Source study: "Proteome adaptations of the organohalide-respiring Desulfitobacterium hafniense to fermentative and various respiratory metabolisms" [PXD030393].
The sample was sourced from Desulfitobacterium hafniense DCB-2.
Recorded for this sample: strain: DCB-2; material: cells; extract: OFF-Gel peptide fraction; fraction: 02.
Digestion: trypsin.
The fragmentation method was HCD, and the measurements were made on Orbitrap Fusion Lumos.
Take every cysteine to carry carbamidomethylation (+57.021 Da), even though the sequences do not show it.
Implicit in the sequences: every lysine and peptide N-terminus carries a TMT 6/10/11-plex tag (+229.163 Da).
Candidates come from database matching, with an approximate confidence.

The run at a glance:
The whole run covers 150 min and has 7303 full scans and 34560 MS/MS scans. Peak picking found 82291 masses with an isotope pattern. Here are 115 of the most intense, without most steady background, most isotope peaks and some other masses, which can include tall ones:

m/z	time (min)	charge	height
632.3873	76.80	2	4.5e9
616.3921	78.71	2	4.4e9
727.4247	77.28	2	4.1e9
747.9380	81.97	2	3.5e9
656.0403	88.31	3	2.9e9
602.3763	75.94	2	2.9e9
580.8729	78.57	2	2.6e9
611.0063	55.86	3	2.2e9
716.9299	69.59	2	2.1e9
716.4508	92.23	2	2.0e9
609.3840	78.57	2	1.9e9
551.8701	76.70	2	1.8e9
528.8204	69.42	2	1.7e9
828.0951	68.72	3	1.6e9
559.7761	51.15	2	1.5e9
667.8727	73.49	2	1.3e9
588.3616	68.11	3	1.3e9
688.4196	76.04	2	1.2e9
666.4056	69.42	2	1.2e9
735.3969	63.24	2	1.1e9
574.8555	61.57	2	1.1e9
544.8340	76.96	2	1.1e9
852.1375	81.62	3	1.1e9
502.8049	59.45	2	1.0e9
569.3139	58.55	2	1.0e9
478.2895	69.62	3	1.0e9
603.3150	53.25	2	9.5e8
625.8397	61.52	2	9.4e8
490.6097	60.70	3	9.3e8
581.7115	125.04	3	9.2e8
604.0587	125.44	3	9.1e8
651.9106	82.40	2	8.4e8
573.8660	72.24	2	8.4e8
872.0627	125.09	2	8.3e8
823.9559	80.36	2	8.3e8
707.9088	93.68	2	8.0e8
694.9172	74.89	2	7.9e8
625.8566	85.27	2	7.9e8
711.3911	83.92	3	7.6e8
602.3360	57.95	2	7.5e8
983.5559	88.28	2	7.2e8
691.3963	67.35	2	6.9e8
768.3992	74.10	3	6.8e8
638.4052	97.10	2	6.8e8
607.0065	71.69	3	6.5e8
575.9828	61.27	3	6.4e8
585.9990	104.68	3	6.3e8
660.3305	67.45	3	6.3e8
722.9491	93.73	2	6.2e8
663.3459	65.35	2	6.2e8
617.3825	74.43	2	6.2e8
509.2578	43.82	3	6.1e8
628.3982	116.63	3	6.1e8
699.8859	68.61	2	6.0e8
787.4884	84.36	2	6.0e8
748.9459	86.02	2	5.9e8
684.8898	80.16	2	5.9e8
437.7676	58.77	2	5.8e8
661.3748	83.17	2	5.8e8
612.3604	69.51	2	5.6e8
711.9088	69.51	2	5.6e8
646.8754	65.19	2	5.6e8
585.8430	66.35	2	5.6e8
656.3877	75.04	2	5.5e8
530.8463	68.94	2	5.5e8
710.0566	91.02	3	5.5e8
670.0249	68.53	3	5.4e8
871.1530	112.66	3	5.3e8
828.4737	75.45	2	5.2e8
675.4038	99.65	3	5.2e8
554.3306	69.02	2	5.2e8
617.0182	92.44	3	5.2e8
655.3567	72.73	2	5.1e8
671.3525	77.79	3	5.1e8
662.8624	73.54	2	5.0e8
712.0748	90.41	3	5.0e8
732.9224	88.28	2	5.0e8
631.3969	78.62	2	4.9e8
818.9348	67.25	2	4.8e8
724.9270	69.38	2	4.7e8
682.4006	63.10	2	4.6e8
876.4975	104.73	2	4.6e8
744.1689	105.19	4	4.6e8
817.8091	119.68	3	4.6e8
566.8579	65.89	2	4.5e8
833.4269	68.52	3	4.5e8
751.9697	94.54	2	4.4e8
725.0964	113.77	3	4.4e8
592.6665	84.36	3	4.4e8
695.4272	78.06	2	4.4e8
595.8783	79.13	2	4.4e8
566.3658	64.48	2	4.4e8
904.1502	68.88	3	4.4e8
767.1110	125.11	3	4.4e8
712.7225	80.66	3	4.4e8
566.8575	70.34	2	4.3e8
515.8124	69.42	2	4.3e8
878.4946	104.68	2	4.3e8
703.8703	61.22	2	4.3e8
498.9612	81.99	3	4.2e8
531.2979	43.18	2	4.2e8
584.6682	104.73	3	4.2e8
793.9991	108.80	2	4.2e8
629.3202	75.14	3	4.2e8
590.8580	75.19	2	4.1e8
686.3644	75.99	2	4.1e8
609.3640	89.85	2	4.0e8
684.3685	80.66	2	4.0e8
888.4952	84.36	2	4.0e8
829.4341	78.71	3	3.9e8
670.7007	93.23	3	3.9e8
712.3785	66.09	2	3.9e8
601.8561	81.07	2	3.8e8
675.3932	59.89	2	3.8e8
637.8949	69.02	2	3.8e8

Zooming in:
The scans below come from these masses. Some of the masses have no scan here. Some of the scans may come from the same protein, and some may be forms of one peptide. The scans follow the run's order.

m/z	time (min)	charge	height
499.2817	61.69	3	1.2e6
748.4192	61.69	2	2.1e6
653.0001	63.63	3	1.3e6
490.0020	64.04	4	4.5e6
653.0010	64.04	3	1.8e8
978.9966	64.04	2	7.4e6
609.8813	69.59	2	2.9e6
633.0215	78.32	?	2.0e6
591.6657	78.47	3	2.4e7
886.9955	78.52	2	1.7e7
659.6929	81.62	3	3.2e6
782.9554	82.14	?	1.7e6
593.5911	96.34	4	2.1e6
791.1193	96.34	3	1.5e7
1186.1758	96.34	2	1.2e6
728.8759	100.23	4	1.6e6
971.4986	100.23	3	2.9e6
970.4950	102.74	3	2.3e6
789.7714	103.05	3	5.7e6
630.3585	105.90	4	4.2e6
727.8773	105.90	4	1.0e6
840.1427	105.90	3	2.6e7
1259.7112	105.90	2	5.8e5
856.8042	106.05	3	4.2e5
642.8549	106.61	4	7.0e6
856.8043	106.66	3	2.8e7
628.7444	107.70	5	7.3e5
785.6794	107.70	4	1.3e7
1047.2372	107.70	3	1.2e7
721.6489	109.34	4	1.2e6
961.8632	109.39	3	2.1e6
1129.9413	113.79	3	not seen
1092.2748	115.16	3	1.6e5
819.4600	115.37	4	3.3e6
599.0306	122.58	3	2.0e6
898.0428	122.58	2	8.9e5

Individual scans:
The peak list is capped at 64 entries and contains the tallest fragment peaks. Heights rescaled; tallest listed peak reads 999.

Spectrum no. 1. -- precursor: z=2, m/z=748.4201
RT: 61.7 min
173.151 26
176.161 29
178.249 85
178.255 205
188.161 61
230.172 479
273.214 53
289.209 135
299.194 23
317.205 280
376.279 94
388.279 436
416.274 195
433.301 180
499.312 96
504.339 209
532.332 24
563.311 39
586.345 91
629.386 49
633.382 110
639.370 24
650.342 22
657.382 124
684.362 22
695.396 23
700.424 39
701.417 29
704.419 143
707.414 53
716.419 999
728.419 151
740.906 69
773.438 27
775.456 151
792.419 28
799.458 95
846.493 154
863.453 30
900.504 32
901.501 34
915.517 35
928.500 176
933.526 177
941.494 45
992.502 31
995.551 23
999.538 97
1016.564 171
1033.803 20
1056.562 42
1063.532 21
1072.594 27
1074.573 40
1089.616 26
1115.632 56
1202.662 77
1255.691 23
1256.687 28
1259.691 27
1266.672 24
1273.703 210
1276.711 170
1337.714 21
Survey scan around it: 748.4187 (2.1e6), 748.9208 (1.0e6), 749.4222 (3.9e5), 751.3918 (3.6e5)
Best hit: SVM[Oxidation]SAAAEAGK (prob. 99%)
Source protein: Basic membrane lipoprotein (Dhaf_2259, B8FSS9)
Fragment matches:
mz,ion
716.419,precursor-CH4SO++
230.172,tag ion
388.279,a2+
317.205,b1+
504.339,y3+
416.274,b2+
433.301,y2+
933.526,y8+
928.500,b8-CH4SO+
1016.564,y9-CH4SO+
846.493,y7+
775.456,y6+
728.419,b6-CH4SO+
704.419,y5+
289.209,a1+
657.382,b5-CH4SO+
633.382,y4+
999.538,b9-CH4SO+
499.312,b3-CH4SO+
799.458,b7-CH4SO+
376.279,y1+
586.345,b4-CH4SO+
1115.632,y10-CH4SO+
1056.562,b10-CH4SO+
563.311,b3+
915.517,y8-H2O+
992.502,b8+
863.453,b7+
792.419,b6+
650.342,b4+
1063.532,b9+

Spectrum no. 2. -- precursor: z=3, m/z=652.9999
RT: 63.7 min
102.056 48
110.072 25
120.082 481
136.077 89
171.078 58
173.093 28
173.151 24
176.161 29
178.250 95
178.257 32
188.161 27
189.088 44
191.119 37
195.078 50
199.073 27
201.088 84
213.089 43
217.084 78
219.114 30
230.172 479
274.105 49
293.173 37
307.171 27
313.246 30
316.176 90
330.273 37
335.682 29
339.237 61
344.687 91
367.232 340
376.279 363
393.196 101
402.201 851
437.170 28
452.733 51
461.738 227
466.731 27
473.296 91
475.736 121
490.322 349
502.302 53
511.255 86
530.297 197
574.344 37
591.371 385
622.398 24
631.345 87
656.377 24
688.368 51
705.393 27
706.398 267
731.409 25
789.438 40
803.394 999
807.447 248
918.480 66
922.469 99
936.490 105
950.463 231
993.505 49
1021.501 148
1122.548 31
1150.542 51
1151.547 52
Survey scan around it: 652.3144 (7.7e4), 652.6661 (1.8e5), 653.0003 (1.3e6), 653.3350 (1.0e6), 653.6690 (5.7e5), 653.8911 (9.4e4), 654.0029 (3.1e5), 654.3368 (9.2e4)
Best hit: HYTGDFAETDTNK (prob. 99%)
Source protein: Basic membrane lipoprotein (Dhaf_2259, B8FSS9)
Fragment matches:
mz,ion
803.394,b5+
402.201,b5++
120.082,imm(F)
230.172,tag ion
591.371,y3+
376.279,y1+
490.322,y2+
367.232,b1+
706.398,y4+
807.447,y5+
950.463,b6+
530.297,b2+
1021.501,b7+
475.736,b6++
936.490,y6+
393.196,b5-H2O++
922.469,a6+
473.296,y2-NH3+
344.687,b4++
316.176,b3++
136.077,imm(Y)
631.345,b3+
511.255,b7++
201.088,int(AE)
217.084,int(TD)
918.480,y6-H2O+
339.237,a1+
502.302,a2+
1151.547,b8+ M+1
688.368,b4+
1150.542,b8+
274.105,int(TGD)
993.505,a7+
102.056,imm(E)
189.088,int(TD-CO)
789.438,y5-H2O+
574.344,y3-NH3+
191.119,int(FA-CO)
1122.548,a8+
219.114,int(FA)
335.682,b4-H2O++
173.093,int(AE-CO)
437.170,int(YTGD)
199.073,int(TD-H2O)
307.171,b3-H2O++
466.731,b6-H2O++
110.072,imm(H)

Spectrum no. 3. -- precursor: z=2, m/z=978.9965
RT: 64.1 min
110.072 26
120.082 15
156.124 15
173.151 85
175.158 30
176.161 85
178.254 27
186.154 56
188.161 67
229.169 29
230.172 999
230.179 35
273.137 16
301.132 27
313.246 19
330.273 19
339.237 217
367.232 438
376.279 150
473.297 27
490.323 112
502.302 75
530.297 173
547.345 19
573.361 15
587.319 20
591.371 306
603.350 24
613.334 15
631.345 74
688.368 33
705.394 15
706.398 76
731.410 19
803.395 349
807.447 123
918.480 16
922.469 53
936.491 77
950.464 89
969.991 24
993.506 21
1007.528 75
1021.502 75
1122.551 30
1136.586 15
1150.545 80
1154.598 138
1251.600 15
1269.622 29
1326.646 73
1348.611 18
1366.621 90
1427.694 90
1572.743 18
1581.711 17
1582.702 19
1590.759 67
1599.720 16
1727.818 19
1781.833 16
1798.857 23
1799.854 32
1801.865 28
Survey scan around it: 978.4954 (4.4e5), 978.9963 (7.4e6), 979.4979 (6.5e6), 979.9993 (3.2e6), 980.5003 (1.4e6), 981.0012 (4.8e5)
The same neutral mass as scan 2, at another charge and at about the same time. The peaks in common include scan 2's b7+, b8+, y1+, y2+, y3+, y4+, y5+ and y6+.
Best hit: HYTGDFAETDTNK (prob. 99%)
Source protein: Basic membrane lipoprotein (Dhaf_2259, B8FSS9)
Fragment matches:
mz,ion
230.172,tag ion
367.232,b1+
803.395,b5+
591.371,y3+
339.237,a1+
530.297,b2+
376.279,y1+
1154.598,y8+
807.447,y5+
490.323,y2+
1366.621,b10+
1427.694,y11+
950.464,b6+
1150.545,b8+
936.491,y6+
706.398,y4+
1007.528,y7+
502.302,a2+
1021.502,b7+
631.345,b3+
1326.646,y10+
1590.759,y12+
922.469,a6+
688.368,b4+
1122.551,a8+
1269.622,y9+
473.297,y2-NH3+
110.072,imm(H)
969.991,precursor-H2O++
603.350,a3+
993.506,a7+
1582.702,b12+ M+1
1348.611,b10-H2O+
1572.743,y12-H2O+
1581.711,b12+
918.480,y6-H2O+
573.361,y3-H2O+
1251.600,b9+
1136.586,y8-H2O+
120.082,imm(F)
613.334,b3-H2O+

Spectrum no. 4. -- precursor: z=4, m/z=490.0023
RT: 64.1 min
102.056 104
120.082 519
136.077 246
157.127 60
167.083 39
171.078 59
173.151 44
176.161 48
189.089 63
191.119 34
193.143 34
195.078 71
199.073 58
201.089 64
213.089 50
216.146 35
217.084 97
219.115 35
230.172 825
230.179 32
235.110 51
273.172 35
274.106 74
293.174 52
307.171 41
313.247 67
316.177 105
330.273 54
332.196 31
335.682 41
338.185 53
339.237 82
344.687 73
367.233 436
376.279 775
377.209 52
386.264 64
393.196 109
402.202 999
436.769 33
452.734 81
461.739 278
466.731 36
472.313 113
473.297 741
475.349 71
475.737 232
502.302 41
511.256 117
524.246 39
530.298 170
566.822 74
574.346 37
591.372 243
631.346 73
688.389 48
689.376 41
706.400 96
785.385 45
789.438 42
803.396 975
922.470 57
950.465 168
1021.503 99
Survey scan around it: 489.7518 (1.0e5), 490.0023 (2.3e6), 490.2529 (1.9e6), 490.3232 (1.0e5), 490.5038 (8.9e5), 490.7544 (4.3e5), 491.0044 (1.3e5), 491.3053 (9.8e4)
Same neutral mass as scan 3, at another charge and at about the same time. Recurring here: that scan's b2+, b3+, b5+, b6+, b7+, y1+, y3+ and y4+.
Best hit: HYTGDFAETDTNK (prob. 99%)
Source protein: Basic membrane lipoprotein (Dhaf_2259, B8FSS9)
Fragment matches:
mz,ion
402.202,b5++
803.396,b5+
230.172,tag ion
376.279,y1+
473.297,y2-NH3+
120.082,imm(F)
367.233,b1+
136.077,imm(Y)
591.372,y3+
475.737,b6++
530.298,b2+
950.465,b6+
511.256,b7++
472.313,y2-H2O+
393.196,b5-H2O++
316.177,b3++
102.056,imm(E)
1021.503,b7+
217.084,int(TD)
706.400,y4+
339.237,a1+
274.106,int(TGD)
344.687,b4++
631.346,b3+
201.089,int(AE)
189.089,int(TD-CO)
199.073,int(TD-H2O)
922.470,a6+
688.389,y4-H2O+
785.385,b5-H2O+
789.438,y5-H2O+
689.376,y4-NH3+
307.171,b3-H2O++
335.682,b4-H2O++
502.302,a2+
574.346,y3-NH3+
466.731,b6-H2O++
219.115,int(FA)
191.119,int(FA-CO)

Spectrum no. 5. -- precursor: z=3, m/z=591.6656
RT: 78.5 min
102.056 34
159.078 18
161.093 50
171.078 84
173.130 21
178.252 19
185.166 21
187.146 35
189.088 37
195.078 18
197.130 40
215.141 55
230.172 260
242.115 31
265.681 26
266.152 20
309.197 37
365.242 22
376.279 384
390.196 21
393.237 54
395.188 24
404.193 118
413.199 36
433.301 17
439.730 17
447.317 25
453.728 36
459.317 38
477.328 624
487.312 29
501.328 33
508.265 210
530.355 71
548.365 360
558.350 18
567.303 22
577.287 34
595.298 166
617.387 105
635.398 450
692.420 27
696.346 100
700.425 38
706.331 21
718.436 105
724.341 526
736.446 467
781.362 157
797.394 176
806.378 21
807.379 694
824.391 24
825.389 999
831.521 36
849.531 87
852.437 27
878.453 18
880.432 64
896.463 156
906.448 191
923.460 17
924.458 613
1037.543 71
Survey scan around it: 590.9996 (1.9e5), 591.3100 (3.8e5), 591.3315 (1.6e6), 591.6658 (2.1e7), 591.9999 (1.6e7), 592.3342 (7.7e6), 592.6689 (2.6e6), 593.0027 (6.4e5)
Best hit: YDSETVITSATK (prob. 99%)
Source protein: Basic membrane lipoprotein (Dhaf_2259, B8FSS9)
Fragment matches:
mz,ion
825.389,b5+
807.379,b5-H2O+
477.328,y2+
924.458,b6+
724.341,b4+
736.446,y5+
635.398,y4+
376.279,y1+
548.365,y3+
230.172,tag ion
508.265,b2+
906.448,b6-H2O+
797.394,a5+
595.298,b3+
896.463,a6+
718.436,y5-H2O+
617.387,y4-H2O+
696.346,a4+
849.531,y6+
171.078,int(TS-H2O)
530.355,y3-H2O+
1037.543,b7+
215.141,int(IT)
393.237,b1+
161.093,int(TS-CO)
197.130,int(IT-H2O)
459.317,y2-H2O+
309.197,y4-H2O++
189.088,int(TS)
831.521,y6-H2O+
187.146,int(IT-CO)
102.056,imm(E)
577.287,b3-H2O+
265.681,y3-H2O++
365.242,a1+
567.303,a3+
706.331,b4-H2O+
159.078,int(SA)

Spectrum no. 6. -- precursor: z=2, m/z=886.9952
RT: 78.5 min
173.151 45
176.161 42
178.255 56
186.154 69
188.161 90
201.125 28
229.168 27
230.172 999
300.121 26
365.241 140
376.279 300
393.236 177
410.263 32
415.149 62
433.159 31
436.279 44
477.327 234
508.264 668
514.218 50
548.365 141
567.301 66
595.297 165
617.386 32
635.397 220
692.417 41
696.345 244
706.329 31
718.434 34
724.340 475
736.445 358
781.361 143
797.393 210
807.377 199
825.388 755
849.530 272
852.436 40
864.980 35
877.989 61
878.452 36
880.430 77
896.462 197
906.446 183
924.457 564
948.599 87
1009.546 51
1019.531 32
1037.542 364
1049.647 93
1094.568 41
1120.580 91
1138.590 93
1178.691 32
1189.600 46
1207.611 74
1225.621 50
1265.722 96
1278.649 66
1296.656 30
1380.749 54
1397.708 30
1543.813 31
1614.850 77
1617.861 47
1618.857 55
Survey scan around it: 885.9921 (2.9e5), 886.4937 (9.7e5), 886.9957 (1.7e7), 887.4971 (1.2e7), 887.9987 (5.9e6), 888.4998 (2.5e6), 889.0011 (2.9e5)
Same neutral mass as scan 5, in a different charge state and at about the same time. The peaks in common include scan 5's b6+, b7+, y1+, y2+, y3+, y4+, y5+ and y6+.
Best hit: YDSETVITSATK (prob. 99%)
Source protein: Basic membrane lipoprotein (Dhaf_2259, B8FSS9)
Fragment matches:
mz,ion
230.172,tag ion
825.388,b5+
508.264,b2+
924.457,b6+
724.340,b4+
1037.542,b7+
736.445,y5+
376.279,y1+
849.530,y6+
696.345,a4+
477.327,y2+
635.397,y4+
797.393,a5+
807.377,b5-H2O+
896.462,a6+
906.446,b6-H2O+
393.236,b1+
595.297,b3+
548.365,y3+
365.241,a1+
1265.722,y10+
1138.590,b8+
1049.647,y8+
1120.580,b8-H2O+
948.599,y7+
1207.611,b9-H2O+
567.301,a3+
1278.649,b10-H2O+
877.989,precursor-H2O++
1380.749,y11+
1009.546,a7+
1225.621,b9+
718.434,y5-H2O+
617.386,y4-H2O+
1178.691,y9+
1019.531,b7-H2O+
706.329,b4-H2O+
433.159,int(DSET)
1397.708,b11+
1296.656,b10+
201.125,int(TV)

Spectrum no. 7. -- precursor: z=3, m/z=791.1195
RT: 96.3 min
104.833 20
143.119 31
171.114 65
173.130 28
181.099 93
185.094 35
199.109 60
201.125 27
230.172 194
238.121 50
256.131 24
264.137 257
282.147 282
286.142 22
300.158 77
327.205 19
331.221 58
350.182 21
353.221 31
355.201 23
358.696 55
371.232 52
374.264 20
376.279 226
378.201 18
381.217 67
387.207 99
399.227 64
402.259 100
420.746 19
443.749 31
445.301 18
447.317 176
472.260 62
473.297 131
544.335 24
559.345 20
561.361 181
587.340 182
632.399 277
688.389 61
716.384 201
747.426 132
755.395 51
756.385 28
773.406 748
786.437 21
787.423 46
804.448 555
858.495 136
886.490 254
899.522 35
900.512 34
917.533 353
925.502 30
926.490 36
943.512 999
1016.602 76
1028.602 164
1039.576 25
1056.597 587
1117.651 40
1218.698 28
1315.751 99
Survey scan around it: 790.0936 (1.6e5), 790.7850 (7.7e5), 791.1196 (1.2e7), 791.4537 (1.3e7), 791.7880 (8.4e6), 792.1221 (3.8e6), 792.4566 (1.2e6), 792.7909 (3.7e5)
Best hit: TAANEGIGLPTTVIGDANAK (prob. 99%)
Source protein: Basic membrane lipoprotein (Dhaf_2259, B8FSS9)
Fragment matches:
mz,ion
943.512,b8+
773.406,b6+
1056.597,b9+
804.448,y6+
917.533,y7+
282.147,int(EGI-H2O)
632.399,y4+
886.490,b7+
376.279,y1+
716.384,b5+
230.172,tag ion
587.340,b4+
561.361,y3+
447.317,y2+
1028.602,a9+
858.495,a7+
747.426,y5+
473.297,b3+
402.259,b2+
1315.751,y11+
181.099,int(PT-H2O)
300.158,int(EGI)
1016.602,y8+
171.114,int(GI)
399.227,int(PTTV)
688.389,a5+
199.109,int(PT)
331.221,b1+
371.232,int(TVIG)
755.395,b6-H2O+
787.423,y6-NH3+
1117.651,y9+
926.490,b8-NH3+
899.522,y7-H2O+
900.512,y7-NH3+
143.119,int(GI-CO)
925.502,b8-H2O+
756.385,b6-NH3+
1218.698,y10+
173.130,int(TV-CO)
201.125,int(TV)
1039.576,b9-NH3+
544.335,y3-NH3+
286.142,int(IGD)
786.437,y6-H2O+
559.345,a4+
374.264,a2+
445.301,a3+

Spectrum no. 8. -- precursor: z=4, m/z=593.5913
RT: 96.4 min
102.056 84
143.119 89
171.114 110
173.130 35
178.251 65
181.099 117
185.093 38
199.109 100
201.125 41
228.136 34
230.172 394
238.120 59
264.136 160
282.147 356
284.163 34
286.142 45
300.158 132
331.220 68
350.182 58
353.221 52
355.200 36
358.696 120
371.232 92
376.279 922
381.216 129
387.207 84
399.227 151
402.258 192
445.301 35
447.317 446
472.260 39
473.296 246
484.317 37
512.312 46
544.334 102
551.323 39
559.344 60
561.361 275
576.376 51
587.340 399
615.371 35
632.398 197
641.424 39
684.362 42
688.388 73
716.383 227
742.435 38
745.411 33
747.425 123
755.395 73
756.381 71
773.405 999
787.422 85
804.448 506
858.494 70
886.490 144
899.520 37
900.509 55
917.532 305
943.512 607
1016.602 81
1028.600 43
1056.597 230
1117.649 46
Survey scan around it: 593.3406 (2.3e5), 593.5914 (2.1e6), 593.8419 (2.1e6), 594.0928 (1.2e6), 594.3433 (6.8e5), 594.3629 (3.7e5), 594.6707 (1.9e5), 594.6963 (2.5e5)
Same neutral mass as scan 7, in a different charge state and at about the same time. Recurring here: that scan's y2+, y3+, y4+, y5+, y6+, y7+, y8+ and y9+.
Best hit: TAANEGIGLPTTVIGDANAK (prob. 99%)
Source protein: Basic membrane lipoprotein (Dhaf_2259, B8FSS9)
Fragment matches:
mz,ion
773.405,b6+
376.279,y1+
943.512,b8+
804.448,y6+
447.317,y2+
587.340,b4+
230.172,tag ion
282.147,int(EGI-H2O)
917.532,y7+
561.361,y3+
473.296,b3+
1056.597,b9+
716.383,b5+
632.398,y4+
402.258,b2+
399.227,int(PTTV)
886.490,b7+
300.158,int(EGI)
747.425,y5+
181.099,int(PT-H2O)
171.114,int(GI)
544.334,y3-NH3+
199.109,int(PT)
371.232,int(TVIG)
143.119,int(GI-CO)
787.422,y6-NH3+
102.056,imm(E)
1016.602,y8+
688.388,a5+
755.395,b6-H2O+
756.381,b6-NH3+
858.494,a7+
331.220,b1+
559.344,a4+
900.509,y7-NH3+
1117.649,y9+
512.312,int(PTTVI)
286.142,int(IGD)
1028.600,a9+
201.125,int(TV)
899.520,y7-H2O+
173.130,int(TV-CO)
445.301,a3+
615.371,y4-NH3+
228.136,int(GIG)
745.411,a6+

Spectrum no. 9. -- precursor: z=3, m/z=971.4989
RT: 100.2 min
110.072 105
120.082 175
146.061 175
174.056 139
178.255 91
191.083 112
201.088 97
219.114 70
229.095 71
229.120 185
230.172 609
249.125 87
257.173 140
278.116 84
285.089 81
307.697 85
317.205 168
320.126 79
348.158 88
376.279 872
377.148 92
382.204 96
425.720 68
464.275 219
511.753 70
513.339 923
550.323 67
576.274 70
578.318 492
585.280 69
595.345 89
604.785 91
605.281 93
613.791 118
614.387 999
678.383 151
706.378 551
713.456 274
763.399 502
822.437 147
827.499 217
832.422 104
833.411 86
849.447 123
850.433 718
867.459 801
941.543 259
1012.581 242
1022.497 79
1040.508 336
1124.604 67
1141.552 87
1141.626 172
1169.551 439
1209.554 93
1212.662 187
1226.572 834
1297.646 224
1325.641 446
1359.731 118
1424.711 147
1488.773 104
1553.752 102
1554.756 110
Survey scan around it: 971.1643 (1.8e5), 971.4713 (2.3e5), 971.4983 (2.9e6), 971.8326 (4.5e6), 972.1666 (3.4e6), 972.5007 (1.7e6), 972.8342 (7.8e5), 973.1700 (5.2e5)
Best hit: SFNQGSW[Trp->Kynurenin]EGVVEFAEANNVTHK (prob. 90%)
Source protein: Basic membrane lipoprotein (Dhaf_2259, B8FSS9)
Fragment matches:
mz,ion
614.387,y3+
513.339,y2+
376.279,y1+
1226.572,b9+
850.433,b6+
230.172,tag ion
706.378,b4+
763.399,b5+
578.318,b3+
1325.641,b10+
1169.551,b8+
1040.508,b7+
713.456,y4+
941.543,y6+
1012.581,y7+
1297.646,a10+
464.275,b2+
827.499,y5+
1212.662,y9+
229.120,int(VE)
120.082,imm(F)
1141.626,y8+
317.205,b1+
678.383,a4+
822.437,a6+
1424.711,b11+
257.173,y2++
1359.731,y10+
1554.756,b12+ M+1
110.072,imm(H)
832.422,b6-H2O+
1488.773,y11+
1553.752,b12+
201.088,int(AE)
1209.554,b9-NH3+
377.148,int(W[Trp->Kynurenin]EG)
348.158,int(EFA)
1141.552,a8+
833.411,b6-NH3+
307.697,y3++
278.116,int(SW[Trp->Kynurenin])
1022.497,b7-H2O+
320.126,int(W[Trp->Kynurenin]E)
229.095,int(NN)
219.114,int(FA)
1124.604,y8-NH3+
550.323,a3+

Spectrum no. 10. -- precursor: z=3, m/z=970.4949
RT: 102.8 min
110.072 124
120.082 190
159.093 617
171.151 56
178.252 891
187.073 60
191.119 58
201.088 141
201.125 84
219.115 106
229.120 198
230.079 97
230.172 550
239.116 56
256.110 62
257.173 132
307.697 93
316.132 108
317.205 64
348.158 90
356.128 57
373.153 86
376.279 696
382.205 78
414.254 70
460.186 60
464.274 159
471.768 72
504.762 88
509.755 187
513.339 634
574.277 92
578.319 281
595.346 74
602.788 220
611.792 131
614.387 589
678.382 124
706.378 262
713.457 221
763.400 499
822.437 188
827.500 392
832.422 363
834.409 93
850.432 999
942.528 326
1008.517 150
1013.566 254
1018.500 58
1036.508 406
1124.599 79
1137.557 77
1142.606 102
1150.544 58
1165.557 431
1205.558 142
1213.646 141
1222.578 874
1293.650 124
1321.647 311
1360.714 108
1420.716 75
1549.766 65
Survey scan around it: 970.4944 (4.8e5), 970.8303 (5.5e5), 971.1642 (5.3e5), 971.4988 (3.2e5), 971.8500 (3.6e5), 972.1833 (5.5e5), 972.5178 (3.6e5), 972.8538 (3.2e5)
Relative to scan 9, the neutral mass is about 3.01 Da lighter. Recurring here: that scan's b6+, y1+, y2+, y2++, y3+, y3++, y4+ and y5+.
Best hit: SFNQGSWEGVVEFAEAN[Deamidated]NVTHK (prob. 98%)
Source protein: Basic membrane lipoprotein (Dhaf_2259, B8FSS9)
Fragment matches:
mz,ion
850.432,b6+
1222.578,b9+
376.279,y1+
513.339,y2+
159.093,imm(W)
614.387,y3+
230.172,tag ion
763.400,b5+
1165.557,b8+
1036.508,b7+
827.500,y5+
832.422,b6-H2O+
942.528,y6+
1321.647,b10+
578.319,b3+
706.378,b4+
1013.566,y7+
713.457,y4+
229.120,int(VE)
120.082,imm(F)
822.437,a6+
464.274,b2+
1008.517,a7+
1205.558,b9-NH3+
1213.646,y9+
201.088,int(AE)
257.173,y2++
1293.650,a10+
110.072,imm(H)
678.382,a4+
316.132,int(WE)
1360.714,y10+
219.115,int(FA)
1142.606,y8+
230.079,int(N[Deamidated]N)
307.697,y3++
348.158,int(EFA)
373.153,int(WEG)
201.125,int(VT)
1124.599,y8-H2O+
1137.557,a8+
1420.716,b11+
471.768,y6++
414.254,y5++
1549.766,b12+
317.205,b1+
460.186,int(GSWE)
187.073,int(EG)
1018.500,b7-H2O+
191.119,int(FA-CO)
239.116,int(TH)

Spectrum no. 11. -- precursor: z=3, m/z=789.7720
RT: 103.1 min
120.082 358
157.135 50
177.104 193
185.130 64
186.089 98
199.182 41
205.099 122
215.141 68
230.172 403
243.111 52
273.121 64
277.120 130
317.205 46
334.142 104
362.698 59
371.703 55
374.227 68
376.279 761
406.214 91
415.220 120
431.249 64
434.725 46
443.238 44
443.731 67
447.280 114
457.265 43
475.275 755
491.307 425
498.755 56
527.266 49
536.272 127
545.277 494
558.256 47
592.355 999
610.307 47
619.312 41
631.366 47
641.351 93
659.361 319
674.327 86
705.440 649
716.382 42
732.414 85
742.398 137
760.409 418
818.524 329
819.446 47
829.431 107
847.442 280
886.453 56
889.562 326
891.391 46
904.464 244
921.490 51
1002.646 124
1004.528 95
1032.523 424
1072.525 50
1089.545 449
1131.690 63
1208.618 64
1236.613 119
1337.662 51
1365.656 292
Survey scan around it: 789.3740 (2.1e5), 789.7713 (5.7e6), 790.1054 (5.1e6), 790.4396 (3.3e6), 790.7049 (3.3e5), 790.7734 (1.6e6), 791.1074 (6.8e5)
Best hit: SGTPSTSGQGFEIALITDK (prob. 99%)
Source protein: Basic membrane lipoprotein (Dhaf_2259, B8FSS9)
Fragment matches:
mz,ion
592.355,y3+
376.279,y1+
475.275,b3+
705.440,y4+
1089.545,b10+
491.307,y2+
1032.523,b9+
760.409,b6+
230.172,tag ion
120.082,imm(F)
818.524,y5+
889.562,y6+
659.361,b5+
1365.656,b12+
847.442,b7+
904.464,b8+
177.104,int(GF-CO)
742.398,b6-H2O+
277.120,int(FE)
1002.646,y7+
205.099,int(GF)
1236.613,b11+
447.280,a3+
829.431,b7-H2O+
334.142,int(GFE)
186.089,int(GQ)
1004.528,a9+
641.351,b5-H2O+
732.414,a6+
215.141,int(IT)
374.227,b2+
185.130,int(IA)
1208.618,a11+
273.121,int(SGQ)
1131.690,y8+
886.453,b8-H2O+
243.111,int(GQG)
1337.662,a12+
1072.525,b10-NH3+
157.135,int(IA-CO)
819.446,a7+
631.366,y9-NH3++
558.256,int(PSTSGQ)
317.205,b1+
457.265,b3-H2O+

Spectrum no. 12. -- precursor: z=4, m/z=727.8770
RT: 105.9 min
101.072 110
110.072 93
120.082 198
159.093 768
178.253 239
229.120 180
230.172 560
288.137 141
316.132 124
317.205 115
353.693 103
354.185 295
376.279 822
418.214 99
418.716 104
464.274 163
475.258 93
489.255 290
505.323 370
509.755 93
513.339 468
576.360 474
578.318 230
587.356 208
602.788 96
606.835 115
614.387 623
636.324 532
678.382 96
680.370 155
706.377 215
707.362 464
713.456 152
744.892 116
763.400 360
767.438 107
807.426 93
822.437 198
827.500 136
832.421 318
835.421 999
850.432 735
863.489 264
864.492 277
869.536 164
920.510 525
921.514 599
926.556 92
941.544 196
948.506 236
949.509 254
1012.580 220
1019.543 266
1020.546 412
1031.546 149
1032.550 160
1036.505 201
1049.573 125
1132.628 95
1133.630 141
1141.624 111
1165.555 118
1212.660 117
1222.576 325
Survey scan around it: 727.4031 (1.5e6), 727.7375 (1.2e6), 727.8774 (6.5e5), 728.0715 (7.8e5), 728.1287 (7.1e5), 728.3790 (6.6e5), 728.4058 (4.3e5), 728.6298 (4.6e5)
Against scan 10, the neutral mass is about 0.98 Da lighter. Shared peaks include that scan's b7+, b8+, b9+, y1+, y2+, y3+, y4+ and y5+. Moved by the same mass: that scan's y6+ to 941.544, y7+ to 1012.580, y8+ to 1141.624, y9+ to 1212.660.
Best hit: SFNQGSWEGVVEFAEANNVTHK (prob. 99%)
Source protein: Basic membrane lipoprotein (Dhaf_2259, B8FSS9)
Fragment matches:
mz,ion
376.279,y1+
159.093,imm(W)
850.432,b6+
614.387,y3+
230.172,tag ion
513.339,y2+
763.400,b5+
1222.576,b9+
832.421,b6-H2O+
578.318,b3+
1012.580,y7+
706.377,b4+
1036.505,b7+
822.437,a6+
120.082,imm(F)
941.544,y6+
229.120,int(VE)
464.274,b2+
680.370,y10++
713.456,y4+
288.137,int(WE-CO)
827.500,y5+
316.132,int(WE)
1165.555,b8+
1212.660,y9+
744.892,y11++
317.205,b1+
606.835,y9++
1141.624,y8+
101.072,imm(Q)
678.382,a4+
475.258,int(VVEF)
110.072,imm(H)

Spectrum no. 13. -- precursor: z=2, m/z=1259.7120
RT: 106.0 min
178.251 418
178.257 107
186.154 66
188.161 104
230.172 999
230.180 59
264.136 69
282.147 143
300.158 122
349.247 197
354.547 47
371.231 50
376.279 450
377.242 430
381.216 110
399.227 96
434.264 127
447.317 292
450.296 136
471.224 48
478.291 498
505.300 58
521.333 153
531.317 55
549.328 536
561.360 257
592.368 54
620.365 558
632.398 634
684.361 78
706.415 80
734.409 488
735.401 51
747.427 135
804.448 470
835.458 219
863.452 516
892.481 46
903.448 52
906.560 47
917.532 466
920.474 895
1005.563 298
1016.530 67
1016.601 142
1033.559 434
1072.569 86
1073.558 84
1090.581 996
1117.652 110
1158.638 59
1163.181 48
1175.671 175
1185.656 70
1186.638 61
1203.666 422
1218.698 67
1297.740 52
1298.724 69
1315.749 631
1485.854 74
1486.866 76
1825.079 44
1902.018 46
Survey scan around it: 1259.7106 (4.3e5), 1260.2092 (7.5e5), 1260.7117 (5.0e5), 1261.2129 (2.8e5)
Compared with scan 7, this peptide measures about 147.07 Da heavier. The peaks in common include scan 7's y4+, y5+, y6+, y7+, y8+, y9+, y10+ and y11+. Shifted by that mass: scan 7's b1+ to 478.291 (b2+ here), b2+ to 549.328 (b3+ here), b3+ to 620.365 (b4+ here), b4+ to 734.409 (b5+ here), b5+ to 863.452 (b6+ here).
Best hit: FTAANEGIGLPTTVIGDANAK (prob. 99%)
Source protein: Basic membrane lipoprotein (Dhaf_2259, B8FSS9)
Fragment matches:
mz,ion
230.172,tag ion
1090.581,b9+
920.474,b7+
632.398,y4+
1315.749,y11+
620.365,b4+
549.328,b3+
863.452,b6+
478.291,b2+
734.409,b5+
804.448,y6+
917.532,y7+
376.279,y1+
1033.559,b8+
377.242,b1+
1203.666,b10+
1005.563,a8+
447.317,y2+
561.360,y3+
835.458,a6+
349.247,a1+
1175.671,a10+
521.333,a3+
282.147,int(EGI-H2O)
1016.601,y8+
450.296,a2+
747.427,y5+
300.158,int(EGI)
1117.652,y9+
399.227,int(PTTV)
1072.569,b9-H2O+
1073.558,b9-NH3+
706.415,y12-NH3++
1486.866,y13+ M+1
1485.854,y13+
1185.656,b10-H2O+
1298.724,y11-NH3+
1016.530,b8-NH3+
1218.698,y10+
1186.638,b10-NH3+
531.317,b3-H2O+
592.368,a4+
903.448,b7-NH3+
1297.740,y11-H2O+
371.231,int(TVIG)
892.481,a7+

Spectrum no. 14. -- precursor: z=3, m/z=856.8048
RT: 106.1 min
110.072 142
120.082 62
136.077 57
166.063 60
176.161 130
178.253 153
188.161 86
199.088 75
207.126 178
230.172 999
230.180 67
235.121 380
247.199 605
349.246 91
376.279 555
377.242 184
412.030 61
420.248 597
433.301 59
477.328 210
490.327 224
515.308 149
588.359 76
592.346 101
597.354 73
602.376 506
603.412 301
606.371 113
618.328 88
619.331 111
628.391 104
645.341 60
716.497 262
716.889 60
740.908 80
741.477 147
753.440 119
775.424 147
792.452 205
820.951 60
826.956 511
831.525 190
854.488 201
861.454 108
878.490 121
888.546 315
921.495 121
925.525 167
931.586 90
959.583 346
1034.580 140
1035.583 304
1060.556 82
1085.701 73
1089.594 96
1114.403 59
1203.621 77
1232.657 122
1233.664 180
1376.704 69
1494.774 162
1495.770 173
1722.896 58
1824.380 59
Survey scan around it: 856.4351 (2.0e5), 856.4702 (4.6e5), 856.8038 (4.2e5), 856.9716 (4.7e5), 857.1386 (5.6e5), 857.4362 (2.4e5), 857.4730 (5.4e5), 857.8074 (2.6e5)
Best hit: FILLDGAPHTADYATFETK (prob. 99%)
Source protein: Basic membrane lipoprotein (Dhaf_2259, B8FSS9)
Fragment matches:
mz,ion
230.172,tag ion
376.279,y1+
959.583,b7+
888.546,b6+
603.412,b3+
716.497,b4+
490.327,b2+
477.328,y2+
854.488,y5+
831.525,b5+
377.242,b1+
925.525,y6+
110.072,imm(H)
753.440,y4+
606.371,y3+
349.246,a1+
931.586,a7+
740.908,b12++
1203.621,y8+
588.359,y3-H2O+
597.354,b9++
120.082,imm(F)
136.077,imm(Y)

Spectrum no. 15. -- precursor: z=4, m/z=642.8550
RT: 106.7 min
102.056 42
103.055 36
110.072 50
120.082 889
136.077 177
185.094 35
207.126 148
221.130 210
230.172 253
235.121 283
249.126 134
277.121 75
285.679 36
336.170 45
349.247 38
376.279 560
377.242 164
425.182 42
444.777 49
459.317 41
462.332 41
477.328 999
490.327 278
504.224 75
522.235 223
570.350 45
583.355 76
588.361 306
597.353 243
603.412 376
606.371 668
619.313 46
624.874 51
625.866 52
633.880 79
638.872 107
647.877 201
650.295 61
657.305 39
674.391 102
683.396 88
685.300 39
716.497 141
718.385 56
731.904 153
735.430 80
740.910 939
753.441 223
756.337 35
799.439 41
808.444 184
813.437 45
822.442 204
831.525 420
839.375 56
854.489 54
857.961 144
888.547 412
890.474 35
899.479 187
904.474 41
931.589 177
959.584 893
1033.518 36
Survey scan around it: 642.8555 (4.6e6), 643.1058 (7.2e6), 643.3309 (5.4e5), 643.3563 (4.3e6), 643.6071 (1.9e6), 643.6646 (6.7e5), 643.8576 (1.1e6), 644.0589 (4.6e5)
The same neutral mass as scan 14, in a different charge state. Shared peaks include scan 14's b7+, b9++, b12++, y1+, y2+, y3+, y4+ and y5+.
Best hit: FILLDGAPHTADYATFETK (prob. 99%)
Source protein: Basic membrane lipoprotein (Dhaf_2259, B8FSS9)
Fragment matches:
mz,ion
477.328,y2+
740.910,b12++
959.584,b7+
120.082,imm(F)
606.371,y3+
376.279,y1+
831.525,b5+
888.547,b6+
603.412,b3+
588.361,y3-H2O+
235.121,int(PH)
490.327,b2+
230.172,tag ion
597.353,b9++
522.235,int(PHTAD)
753.441,y4+
221.130,int(TF-CO)
822.442,b13++
647.877,b10++
899.479,b15-H2O++
136.077,imm(Y)
931.589,a7+
377.242,b1+
731.904,b12-H2O++
207.126,int(PH-CO)
857.961,b14++
716.497,b4+
249.126,int(TF)
638.872,b10-H2O++
674.391,b11-H2O++
683.396,b11++
735.430,y4-H2O+
277.121,int(FE)
854.489,y5+
110.072,imm(H)
336.170,int(PHT)
813.437,b13-H2O++
102.056,imm(E)
425.182,int(HTAD)
459.317,y2-H2O+
462.332,a2+
685.300,int(PHTADY)
349.247,a1+

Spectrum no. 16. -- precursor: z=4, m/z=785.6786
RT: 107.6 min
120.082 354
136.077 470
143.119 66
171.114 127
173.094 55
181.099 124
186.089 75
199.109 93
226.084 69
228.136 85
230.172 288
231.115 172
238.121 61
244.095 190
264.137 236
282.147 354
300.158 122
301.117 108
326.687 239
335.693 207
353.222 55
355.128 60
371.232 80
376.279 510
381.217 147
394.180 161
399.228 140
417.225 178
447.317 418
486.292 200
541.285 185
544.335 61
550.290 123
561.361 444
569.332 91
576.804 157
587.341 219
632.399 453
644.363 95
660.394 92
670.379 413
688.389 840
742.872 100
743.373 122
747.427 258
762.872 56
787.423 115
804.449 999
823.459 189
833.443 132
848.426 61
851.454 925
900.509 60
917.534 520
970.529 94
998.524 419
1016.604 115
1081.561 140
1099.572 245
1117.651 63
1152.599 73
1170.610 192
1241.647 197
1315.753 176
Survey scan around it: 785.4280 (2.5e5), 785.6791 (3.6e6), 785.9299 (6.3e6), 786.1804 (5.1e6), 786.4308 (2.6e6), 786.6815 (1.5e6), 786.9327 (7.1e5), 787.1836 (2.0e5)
Relative to scan 13, this peptide measures about 621.28 Da heavier. Recurring here: scan 13's y3+, y4+, y5+, y6+, y7+, y8+, y9+ and y11+. Shifted by that mass: scan 13's b1+ to 998.524 (b7+ here), b2+ to 1099.572 (b8+ here), b3+ to 1170.610 (b9+ here), b4+ to 1241.647 (b10+ here).
Best hit: AGQTTYFTAANEGIGLPTTVIGDANAK (prob. 99%)
Source protein: Basic membrane lipoprotein (Dhaf_2259, B8FSS9)
Fragment matches:
mz,ion
804.449,y6+
851.454,b6+
688.389,b5+
917.534,y7+
376.279,y1+
136.077,imm(Y)
632.399,y4+
561.361,y3+
998.524,b7+
447.317,y2+
670.379,b5-H2O+
120.082,imm(F)
282.147,int(EGI-H2O)
230.172,tag ion
747.427,y5+
1099.572,b8+
587.341,b4+
486.292,b3+
1241.647,b10+
1170.610,b9+
244.095,int(NE)
823.459,a6+
1315.753,y11+
399.228,int(PTTV)
1081.561,b8-H2O+
833.443,b6-H2O+
171.114,int(GI)
181.099,int(PT-H2O)
300.158,int(EGI)
1016.604,y8+
787.423,y6-NH3+
301.117,int(NEG)
970.529,a7+
199.109,int(PT)
660.394,a5+
569.332,b4-H2O+
228.136,int(GIG)
371.232,int(TVIG)
186.089,int(GQ)
1152.599,b9-H2O+
226.084,int(NE-H2O)
143.119,int(GI-CO)
1117.651,y9+
544.335,y3-NH3+
900.509,y7-NH3+
173.094,int(TA)

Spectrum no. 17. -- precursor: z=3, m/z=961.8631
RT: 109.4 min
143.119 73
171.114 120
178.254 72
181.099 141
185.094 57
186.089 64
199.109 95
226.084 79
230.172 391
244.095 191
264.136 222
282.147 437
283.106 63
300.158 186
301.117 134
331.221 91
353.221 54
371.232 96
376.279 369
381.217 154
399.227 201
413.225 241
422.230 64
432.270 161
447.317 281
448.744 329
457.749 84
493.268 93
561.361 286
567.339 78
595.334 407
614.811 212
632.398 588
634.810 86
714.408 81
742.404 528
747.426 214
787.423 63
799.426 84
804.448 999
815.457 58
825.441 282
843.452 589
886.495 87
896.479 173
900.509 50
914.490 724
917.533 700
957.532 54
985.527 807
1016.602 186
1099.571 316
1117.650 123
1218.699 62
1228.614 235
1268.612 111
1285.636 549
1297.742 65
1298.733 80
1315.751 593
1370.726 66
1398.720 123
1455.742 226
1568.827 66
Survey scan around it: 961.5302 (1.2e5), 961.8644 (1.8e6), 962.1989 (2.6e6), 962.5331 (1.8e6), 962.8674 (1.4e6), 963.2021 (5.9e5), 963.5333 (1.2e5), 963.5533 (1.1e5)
Against scan 16, the neutral mass is about 256.12 Da lighter. Shared peaks include scan 16's y3+, y4+, y5+, y6+, y7+, y8+, y9+ and y11+. Shifted by that mass: that scan's b4+ to 331.221 (b1+ here), b5+ to 432.270 (b2+ here), b6+ to 595.334 (b3+ here), b7+ to 742.404 (b4+ here), b8+ to 843.452 (b5+ here).
Best hit: TTYFTAANEGIGLPTTVIGDANAK (prob. 99%)
Source protein: Basic membrane lipoprotein (Dhaf_2259, B8FSS9)
Fragment matches:
mz,ion
804.448,y6+
985.527,b7+
914.490,b6+
917.533,y7+
1315.751,y11+
843.452,b5+
632.398,y4+
1285.636,b10+
742.404,b4+
282.147,int(EGI-H2O)
595.334,b3+
230.172,tag ion
376.279,y1+
1099.571,b8+
561.361,y3+
825.441,b5-H2O+
447.317,y2+
1228.614,b9+
1455.742,b12+
747.426,y5+
399.227,int(PTTV)
244.095,int(NE)
300.158,int(EGI)
1016.602,y8+
896.479,b6-H2O+
432.270,b2+
181.099,int(PT-H2O)
301.117,int(NEG)
1117.650,y9+
1398.720,b11+
171.114,int(GI)
1268.612,b10-NH3+
371.232,int(TVIG)
199.109,int(PT)
331.221,b1+
886.495,a6+
714.408,a4+
1298.733,y11-NH3+
226.084,int(NE-H2O)
567.339,a3+
143.119,int(GI-CO)
1370.726,a11+
1568.827,b13+
1297.742,y11-H2O+
186.089,int(AN)
787.423,y6-NH3+
283.106,int(NEG-H2O)
1218.699,y10+
815.457,a5+
957.532,a7+
900.509,y7-NH3+

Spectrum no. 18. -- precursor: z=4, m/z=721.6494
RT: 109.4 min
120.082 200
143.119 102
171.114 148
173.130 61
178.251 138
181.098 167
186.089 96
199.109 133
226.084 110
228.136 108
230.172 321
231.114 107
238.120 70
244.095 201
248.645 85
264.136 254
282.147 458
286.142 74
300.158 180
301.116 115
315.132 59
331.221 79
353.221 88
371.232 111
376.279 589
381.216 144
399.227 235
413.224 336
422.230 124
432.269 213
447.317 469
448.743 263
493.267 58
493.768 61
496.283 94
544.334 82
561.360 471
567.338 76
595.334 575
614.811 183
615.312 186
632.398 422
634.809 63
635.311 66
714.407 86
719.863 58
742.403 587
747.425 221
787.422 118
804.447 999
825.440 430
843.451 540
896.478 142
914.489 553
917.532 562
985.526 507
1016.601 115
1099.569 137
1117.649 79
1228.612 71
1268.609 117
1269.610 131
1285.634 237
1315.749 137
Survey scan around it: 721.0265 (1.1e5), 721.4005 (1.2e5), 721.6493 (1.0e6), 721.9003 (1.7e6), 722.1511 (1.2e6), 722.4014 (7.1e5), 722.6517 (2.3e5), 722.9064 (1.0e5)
Same neutral mass as scan 17, at another charge and at about the same time. The peaks in common include scan 17's y3+, y4+, y5+, y6+, y7+, y8+, y9+ and y11+.
Best hit: TTYFTAANEGIGLPTTVIGDANAK (prob. 99%)
Source protein: Basic membrane lipoprotein (Dhaf_2259, B8FSS9)
Fragment matches:
mz,ion
804.447,y6+
376.279,y1+
742.403,b4+
595.334,b3+
917.532,y7+
914.489,b6+
843.451,b5+
985.526,b7+
561.360,y3+
447.317,y2+
282.147,int(EGI-H2O)
825.440,b5-H2O+
632.398,y4+
230.172,tag ion
1285.634,b10+
399.227,int(PTTV)
747.425,y5+
432.269,b2+
244.095,int(NE)
120.082,imm(F)
300.158,int(EGI)
181.098,int(PT-H2O)
171.114,int(GI)
896.478,b6-H2O+
1099.569,b8+
1315.749,y11+
199.109,int(PT)
1269.610,b10-NH3+ M+1
787.422,y6-NH3+
1268.609,b10-NH3+
1016.601,y8+
301.116,int(NEG)
371.232,int(TVIG)
226.084,int(NE-H2O)
228.136,int(GIG)
143.119,int(GI-CO)
186.089,int(AN)
714.407,a4+
544.334,y3-NH3+
331.221,b1+
1117.649,y9+
567.338,a3+
286.142,int(IGD)
1228.612,b9+
315.132,int(ANE)

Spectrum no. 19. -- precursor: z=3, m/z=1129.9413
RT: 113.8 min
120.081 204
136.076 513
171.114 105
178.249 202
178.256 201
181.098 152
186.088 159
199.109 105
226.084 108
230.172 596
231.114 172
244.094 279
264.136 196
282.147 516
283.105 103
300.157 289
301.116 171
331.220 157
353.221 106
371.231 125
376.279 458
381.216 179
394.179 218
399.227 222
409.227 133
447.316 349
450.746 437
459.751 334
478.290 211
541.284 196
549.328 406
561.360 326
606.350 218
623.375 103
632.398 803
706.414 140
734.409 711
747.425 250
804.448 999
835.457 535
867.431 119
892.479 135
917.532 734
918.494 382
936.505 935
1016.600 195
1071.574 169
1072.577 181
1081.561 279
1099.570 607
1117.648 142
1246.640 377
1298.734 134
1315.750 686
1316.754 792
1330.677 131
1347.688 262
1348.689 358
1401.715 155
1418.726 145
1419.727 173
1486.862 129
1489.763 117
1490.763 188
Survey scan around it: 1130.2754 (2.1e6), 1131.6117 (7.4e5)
Against scan 16, the neutral mass is about 248.12 Da heavier. Recurring here: scan 16's y3+, y4+, y5+, y6+, y7+, y8+, y9+ and y11+. Shifted by that mass: that scan's b3+ to 734.409 (b5+ here), b4+ to 835.457 (b6+ here), b5+ to 936.505 (b7+ here), b6+ to 1099.570 (b8+ here), b7+ to 1246.640 (b9+ here).
Best hit: TFAGQTTYFTAANEGIGLPTTVIGDANAK (prob. 99%)
Source protein: Basic membrane lipoprotein (Dhaf_2259, B8FSS9)
Fragment matches:
mz,ion
804.448,y6+
936.505,b7+
632.398,y4+
1316.754,y11+ M+1
917.532,y7+
734.409,b5+
1315.750,y11+
1099.570,b8+
230.172,tag ion
835.457,b6+
282.147,int(EGI-H2O)
136.076,imm(Y)
376.279,y1+
549.328,b3+
918.494,b7-H2O+
1246.640,b9+
1348.689,b10+ M+1
447.316,y2+
561.360,y3+
300.157,int(EGI)
244.094,int(NE)
1081.561,b8-H2O+
1347.688,b10+
747.425,y5+
399.227,int(PTTV)
606.350,b4+
478.290,b2+
120.081,imm(F)
1016.600,y8+
1490.763,b12+ M+1
1072.577,a8+ M+1
1419.727,b11+ M+1
301.116,int(NEG)
1071.574,a8+
186.088,int(GQ)
331.220,b1+
181.098,int(PT-H2O)
1418.726,b11+
1117.648,y9+
706.414,y12-NH3++
1298.734,y11-NH3+
371.231,int(TVIG)
1489.763,b12+
226.084,int(NE-H2O)
171.114,int(GI)
199.109,int(PT)
283.105,int(NEG-H2O)

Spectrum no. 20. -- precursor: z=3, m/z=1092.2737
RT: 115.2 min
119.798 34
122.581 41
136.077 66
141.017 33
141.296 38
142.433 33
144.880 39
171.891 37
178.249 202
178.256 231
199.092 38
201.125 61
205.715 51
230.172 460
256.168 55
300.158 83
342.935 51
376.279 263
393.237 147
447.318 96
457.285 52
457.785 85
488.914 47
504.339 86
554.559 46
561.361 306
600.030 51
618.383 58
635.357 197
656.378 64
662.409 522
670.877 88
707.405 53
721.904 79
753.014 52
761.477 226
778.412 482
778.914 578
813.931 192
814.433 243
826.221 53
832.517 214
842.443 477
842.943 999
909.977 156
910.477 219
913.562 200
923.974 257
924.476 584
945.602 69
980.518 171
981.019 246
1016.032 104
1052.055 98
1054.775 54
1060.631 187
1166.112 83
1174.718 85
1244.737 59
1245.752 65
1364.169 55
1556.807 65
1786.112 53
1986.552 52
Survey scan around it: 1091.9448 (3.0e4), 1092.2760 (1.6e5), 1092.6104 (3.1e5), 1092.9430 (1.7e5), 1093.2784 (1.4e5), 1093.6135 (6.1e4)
Best hit: YYKPEEATDAGYLAAIDLAVTGGAK (prob. 99%)
Source protein: Basic membrane lipoprotein (Dhaf_2259, B8FSS9)
Fragment matches:
mz,ion
778.914,b9++ M+1
662.409,y5+
778.412,b9++
842.443,b11++
230.172,tag ion
561.361,y4+
376.279,y1+
923.974,b12++
981.019,b13++ M+1
814.433,b10++ M+1
761.477,y6+
832.517,y7+
913.562,b3+
813.931,b10++
1060.631,y9+
980.518,b13++
393.237,b1+
1016.032,b14++
447.318,y2+
504.339,y3+
300.158,int(AID)
945.602,y8+
136.077,imm(Y)
201.125,int(VT)
618.383,int(YKP)
256.168,int(LAA)
457.285,b3++

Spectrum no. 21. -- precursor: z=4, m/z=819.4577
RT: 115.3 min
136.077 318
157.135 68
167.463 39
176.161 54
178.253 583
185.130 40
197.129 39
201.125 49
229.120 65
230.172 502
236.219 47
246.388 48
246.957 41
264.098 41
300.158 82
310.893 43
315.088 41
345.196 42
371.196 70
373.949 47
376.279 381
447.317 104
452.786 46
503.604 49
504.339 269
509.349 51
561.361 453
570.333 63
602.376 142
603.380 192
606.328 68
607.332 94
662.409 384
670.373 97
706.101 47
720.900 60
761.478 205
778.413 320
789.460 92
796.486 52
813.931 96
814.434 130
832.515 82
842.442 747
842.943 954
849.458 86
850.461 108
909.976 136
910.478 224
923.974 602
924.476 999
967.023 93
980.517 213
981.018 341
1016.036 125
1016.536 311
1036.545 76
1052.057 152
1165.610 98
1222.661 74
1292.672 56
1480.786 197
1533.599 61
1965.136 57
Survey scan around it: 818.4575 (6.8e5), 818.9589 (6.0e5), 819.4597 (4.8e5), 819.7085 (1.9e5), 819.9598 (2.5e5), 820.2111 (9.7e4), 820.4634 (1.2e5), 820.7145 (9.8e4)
The same neutral mass as scan 20, at another charge and at about the same time. Shared peaks include that scan's b14++, y1+, y2+, y3+, y4+, y5+, y6+ and y7+.
Best hit: YYKPEEATDAGYLAAIDLAVTGGAK (prob. 99%)
Source protein: Basic membrane lipoprotein (Dhaf_2259, B8FSS9)
Fragment matches:
mz,ion
924.476,b12++ M+1
842.943,b11++ M+1
842.442,b11++
923.974,b12++
230.172,tag ion
561.361,y4+
662.409,y5+
376.279,y1+
981.018,b13++ M+1
778.413,b9++
136.077,imm(Y)
504.339,y3+
980.517,b13++
761.478,y6+
814.434,b10++ M+1
1016.036,b14++
447.317,y2+
1165.610,b17++
670.373,b7++
813.931,b10++
832.515,y7+
300.158,int(AID)
371.196,int(AAID)
157.135,int(LA-CO)
229.120,int(ID)
570.333,b5++
720.900,b8++
201.125,int(VT)
185.130,int(LA)

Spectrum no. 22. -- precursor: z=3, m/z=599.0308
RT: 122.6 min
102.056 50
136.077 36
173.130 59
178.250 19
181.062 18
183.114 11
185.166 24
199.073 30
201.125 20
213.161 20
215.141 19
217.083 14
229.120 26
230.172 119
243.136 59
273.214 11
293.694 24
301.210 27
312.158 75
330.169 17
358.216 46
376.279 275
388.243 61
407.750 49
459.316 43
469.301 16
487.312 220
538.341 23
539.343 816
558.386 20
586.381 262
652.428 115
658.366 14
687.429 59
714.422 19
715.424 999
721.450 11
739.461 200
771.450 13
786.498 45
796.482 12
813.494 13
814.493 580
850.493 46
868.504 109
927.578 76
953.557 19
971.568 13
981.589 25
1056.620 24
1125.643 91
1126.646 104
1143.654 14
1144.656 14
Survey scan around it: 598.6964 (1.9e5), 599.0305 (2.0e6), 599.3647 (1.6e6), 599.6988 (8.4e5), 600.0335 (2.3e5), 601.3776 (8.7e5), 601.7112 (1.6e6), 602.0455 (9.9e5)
Best hit: ASVVQ[Deamidated]VLESIYK (prob. 99%)
Source protein: Basic membrane lipoprotein (Dhaf_2259, B8FSS9)
Fragment matches:
mz,ion
715.424,b5+
539.343,y2+
814.493,b6+
376.279,y1+
586.381,b4+
487.312,b3+
739.461,y4+
230.172,tag ion
652.428,y3+
868.504,y5+
1126.646,b9-H2O+ M+1
1125.643,b9-H2O+
927.578,b7+
312.158,int(LES-H2O)
388.243,b2+
687.429,a5+
173.130,int(SI-CO)
243.136,int(LE)
102.056,imm(E)
850.493,y5-H2O+
786.498,a6+
459.316,a3+
136.077,imm(Y)
199.073,int(ES-H2O)
301.210,b1+
229.120,int(VQ[Deamidated])
981.589,y6+
1056.620,b8+
185.166,int(VL-CO)
558.386,a4+
213.161,int(VL)
201.125,int(SI)
215.141,int(LE-CO)
330.169,int(LES)
469.301,b3-H2O+
1144.656,b9+ M+1
1143.654,b9+
217.083,int(ES)
796.482,b6-H2O+
183.114,int(SI-H2O)
721.450,y4-H2O+
273.214,a1+

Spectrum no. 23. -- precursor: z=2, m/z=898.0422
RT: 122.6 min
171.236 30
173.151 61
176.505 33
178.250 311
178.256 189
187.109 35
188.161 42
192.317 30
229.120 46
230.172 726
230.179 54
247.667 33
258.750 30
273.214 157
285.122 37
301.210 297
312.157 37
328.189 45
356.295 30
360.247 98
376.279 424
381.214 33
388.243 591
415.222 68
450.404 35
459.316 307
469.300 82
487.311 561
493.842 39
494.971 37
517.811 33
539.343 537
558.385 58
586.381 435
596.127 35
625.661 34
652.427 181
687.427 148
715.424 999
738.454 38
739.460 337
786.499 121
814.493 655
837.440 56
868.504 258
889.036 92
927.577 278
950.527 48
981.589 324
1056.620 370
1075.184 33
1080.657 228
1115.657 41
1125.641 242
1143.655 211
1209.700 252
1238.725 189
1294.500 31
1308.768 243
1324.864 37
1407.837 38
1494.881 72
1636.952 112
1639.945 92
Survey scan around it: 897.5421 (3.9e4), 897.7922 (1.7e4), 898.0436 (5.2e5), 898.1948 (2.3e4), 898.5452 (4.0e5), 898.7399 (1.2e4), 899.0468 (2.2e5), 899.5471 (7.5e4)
The same neutral mass as scan 22, at another charge and at about the same time. The peaks in common include that scan's b8+, b9+, y1+, y2+, y3+, y4+, y5+ and y6+.
Best hit: ASVVQ[Deamidated]VLESIYK (prob. 99%)
Source protein: Basic membrane lipoprotein (Dhaf_2259, B8FSS9)
Fragment matches:
mz,ion
715.424,b5+
230.172,tag ion
814.493,b6+
388.243,b2+
487.311,b3+
539.343,y2+
586.381,b4+
376.279,y1+
1056.620,b8+
739.460,y4+
981.589,y6+
459.316,a3+
301.210,b1+
927.577,b7+
868.504,y5+
1209.700,y8+
1308.768,y9+
1125.641,b9-H2O+
1080.657,y7+
1143.655,b9+
1238.725,b10-H2O+
652.427,y3+
273.214,a1+
687.427,a5+
786.499,a6+
360.247,a2+
889.036,precursor-H2O++
469.300,b3-H2O+
1494.881,y11+
415.222,int(SVVQ[Deamidated])
558.385,a4+
229.120,int(VQ[Deamidated])
328.189,int(VVQ[Deamidated])
1115.657,a9+
1407.837,y10+
187.109,int(SV)

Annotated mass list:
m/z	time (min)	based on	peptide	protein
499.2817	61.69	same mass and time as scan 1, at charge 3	SVM[Oxidation]SAAAEAGK	Basic membrane lipoprotein (B8FSS9)
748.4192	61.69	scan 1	SVM[Oxidation]SAAAEAGK	Basic membrane lipoprotein (B8FSS9)
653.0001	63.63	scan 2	HYTGDFAETDTNK	Basic membrane lipoprotein (B8FSS9)
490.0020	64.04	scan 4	HYTGDFAETDTNK	Basic membrane lipoprotein (B8FSS9)
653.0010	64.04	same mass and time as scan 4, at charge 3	HYTGDFAETDTNK	Basic membrane lipoprotein (B8FSS9)
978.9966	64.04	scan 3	HYTGDFAETDTNK	Basic membrane lipoprotein (B8FSS9)
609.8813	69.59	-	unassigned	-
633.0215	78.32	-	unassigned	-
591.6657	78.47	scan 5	YDSETVITSATK	Basic membrane lipoprotein (B8FSS9)
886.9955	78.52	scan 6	YDSETVITSATK	Basic membrane lipoprotein (B8FSS9)
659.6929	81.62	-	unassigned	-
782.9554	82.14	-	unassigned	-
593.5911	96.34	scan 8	TAANEGIGLPTTVIGDANAK	Basic membrane lipoprotein (B8FSS9)
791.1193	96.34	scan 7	TAANEGIGLPTTVIGDANAK	Basic membrane lipoprotein (B8FSS9)
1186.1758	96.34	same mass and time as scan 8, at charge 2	TAANEGIGLPTTVIGDANAK	Basic membrane lipoprotein (B8FSS9)
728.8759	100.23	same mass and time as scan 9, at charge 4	SFNQGSW[Trp->Kynurenin]EGVVEFAEANNVTHK	Basic membrane lipoprotein (B8FSS9)
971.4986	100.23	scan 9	SFNQGSW[Trp->Kynurenin]EGVVEFAEANNVTHK	Basic membrane lipoprotein (B8FSS9)
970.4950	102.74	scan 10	SFNQGSWEGVVEFAEAN[Deamidated]NVTHK	Basic membrane lipoprotein (B8FSS9)
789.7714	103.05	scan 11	SGTPSTSGQGFEIALITDK	Basic membrane lipoprotein (B8FSS9)
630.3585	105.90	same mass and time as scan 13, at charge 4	FTAANEGIGLPTTVIGDANAK	Basic membrane lipoprotein (B8FSS9)
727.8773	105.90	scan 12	SFNQGSWEGVVEFAEANNVTHK	Basic membrane lipoprotein (B8FSS9)
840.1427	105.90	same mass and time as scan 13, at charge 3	FTAANEGIGLPTTVIGDANAK	Basic membrane lipoprotein (B8FSS9)
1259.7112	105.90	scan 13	FTAANEGIGLPTTVIGDANAK	Basic membrane lipoprotein (B8FSS9)
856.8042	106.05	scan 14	FILLDGAPHTADYATFETK	Basic membrane lipoprotein (B8FSS9)
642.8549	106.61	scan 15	FILLDGAPHTADYATFETK	Basic membrane lipoprotein (B8FSS9)
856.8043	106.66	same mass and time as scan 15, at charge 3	FILLDGAPHTADYATFETK	Basic membrane lipoprotein (B8FSS9)
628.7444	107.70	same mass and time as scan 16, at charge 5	AGQTTYFTAANEGIGLPTTVIGDANAK	Basic membrane lipoprotein (B8FSS9)
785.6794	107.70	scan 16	AGQTTYFTAANEGIGLPTTVIGDANAK	Basic membrane lipoprotein (B8FSS9)
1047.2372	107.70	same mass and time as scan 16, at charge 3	AGQTTYFTAANEGIGLPTTVIGDANAK	Basic membrane lipoprotein (B8FSS9)
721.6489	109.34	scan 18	TTYFTAANEGIGLPTTVIGDANAK	Basic membrane lipoprotein (B8FSS9)
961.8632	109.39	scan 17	TTYFTAANEGIGLPTTVIGDANAK	Basic membrane lipoprotein (B8FSS9)
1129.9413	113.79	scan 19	TFAGQTTYFTAANEGIGLPTTVIGDANAK	Basic membrane lipoprotein (B8FSS9)
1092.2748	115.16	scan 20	YYKPEEATDAGYLAAIDLAVTGGAK	Basic membrane lipoprotein (B8FSS9)
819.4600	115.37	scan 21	YYKPEEATDAGYLAAIDLAVTGGAK	Basic membrane lipoprotein (B8FSS9)
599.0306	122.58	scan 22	ASVVQ[Deamidated]VLESIYK	Basic membrane lipoprotein (B8FSS9)
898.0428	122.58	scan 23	ASVVQ[Deamidated]VLESIYK	Basic membrane lipoprotein (B8FSS9)

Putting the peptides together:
- Scans 1, 2, 3, 4, 5, 6, 7, 8, 9, 10, 11, 12, 13, 14, 15, 16, 17, 18, 19, 20, 21, 22 and 23: 13 peptides of Basic membrane lipoprotein (Dhaf_2259, B8FSS9). These scans cover residues 34-52, 59-105, 130-148, 218-230, 254-264, 275-286, 290-301 and 307-335 of its 394 residues.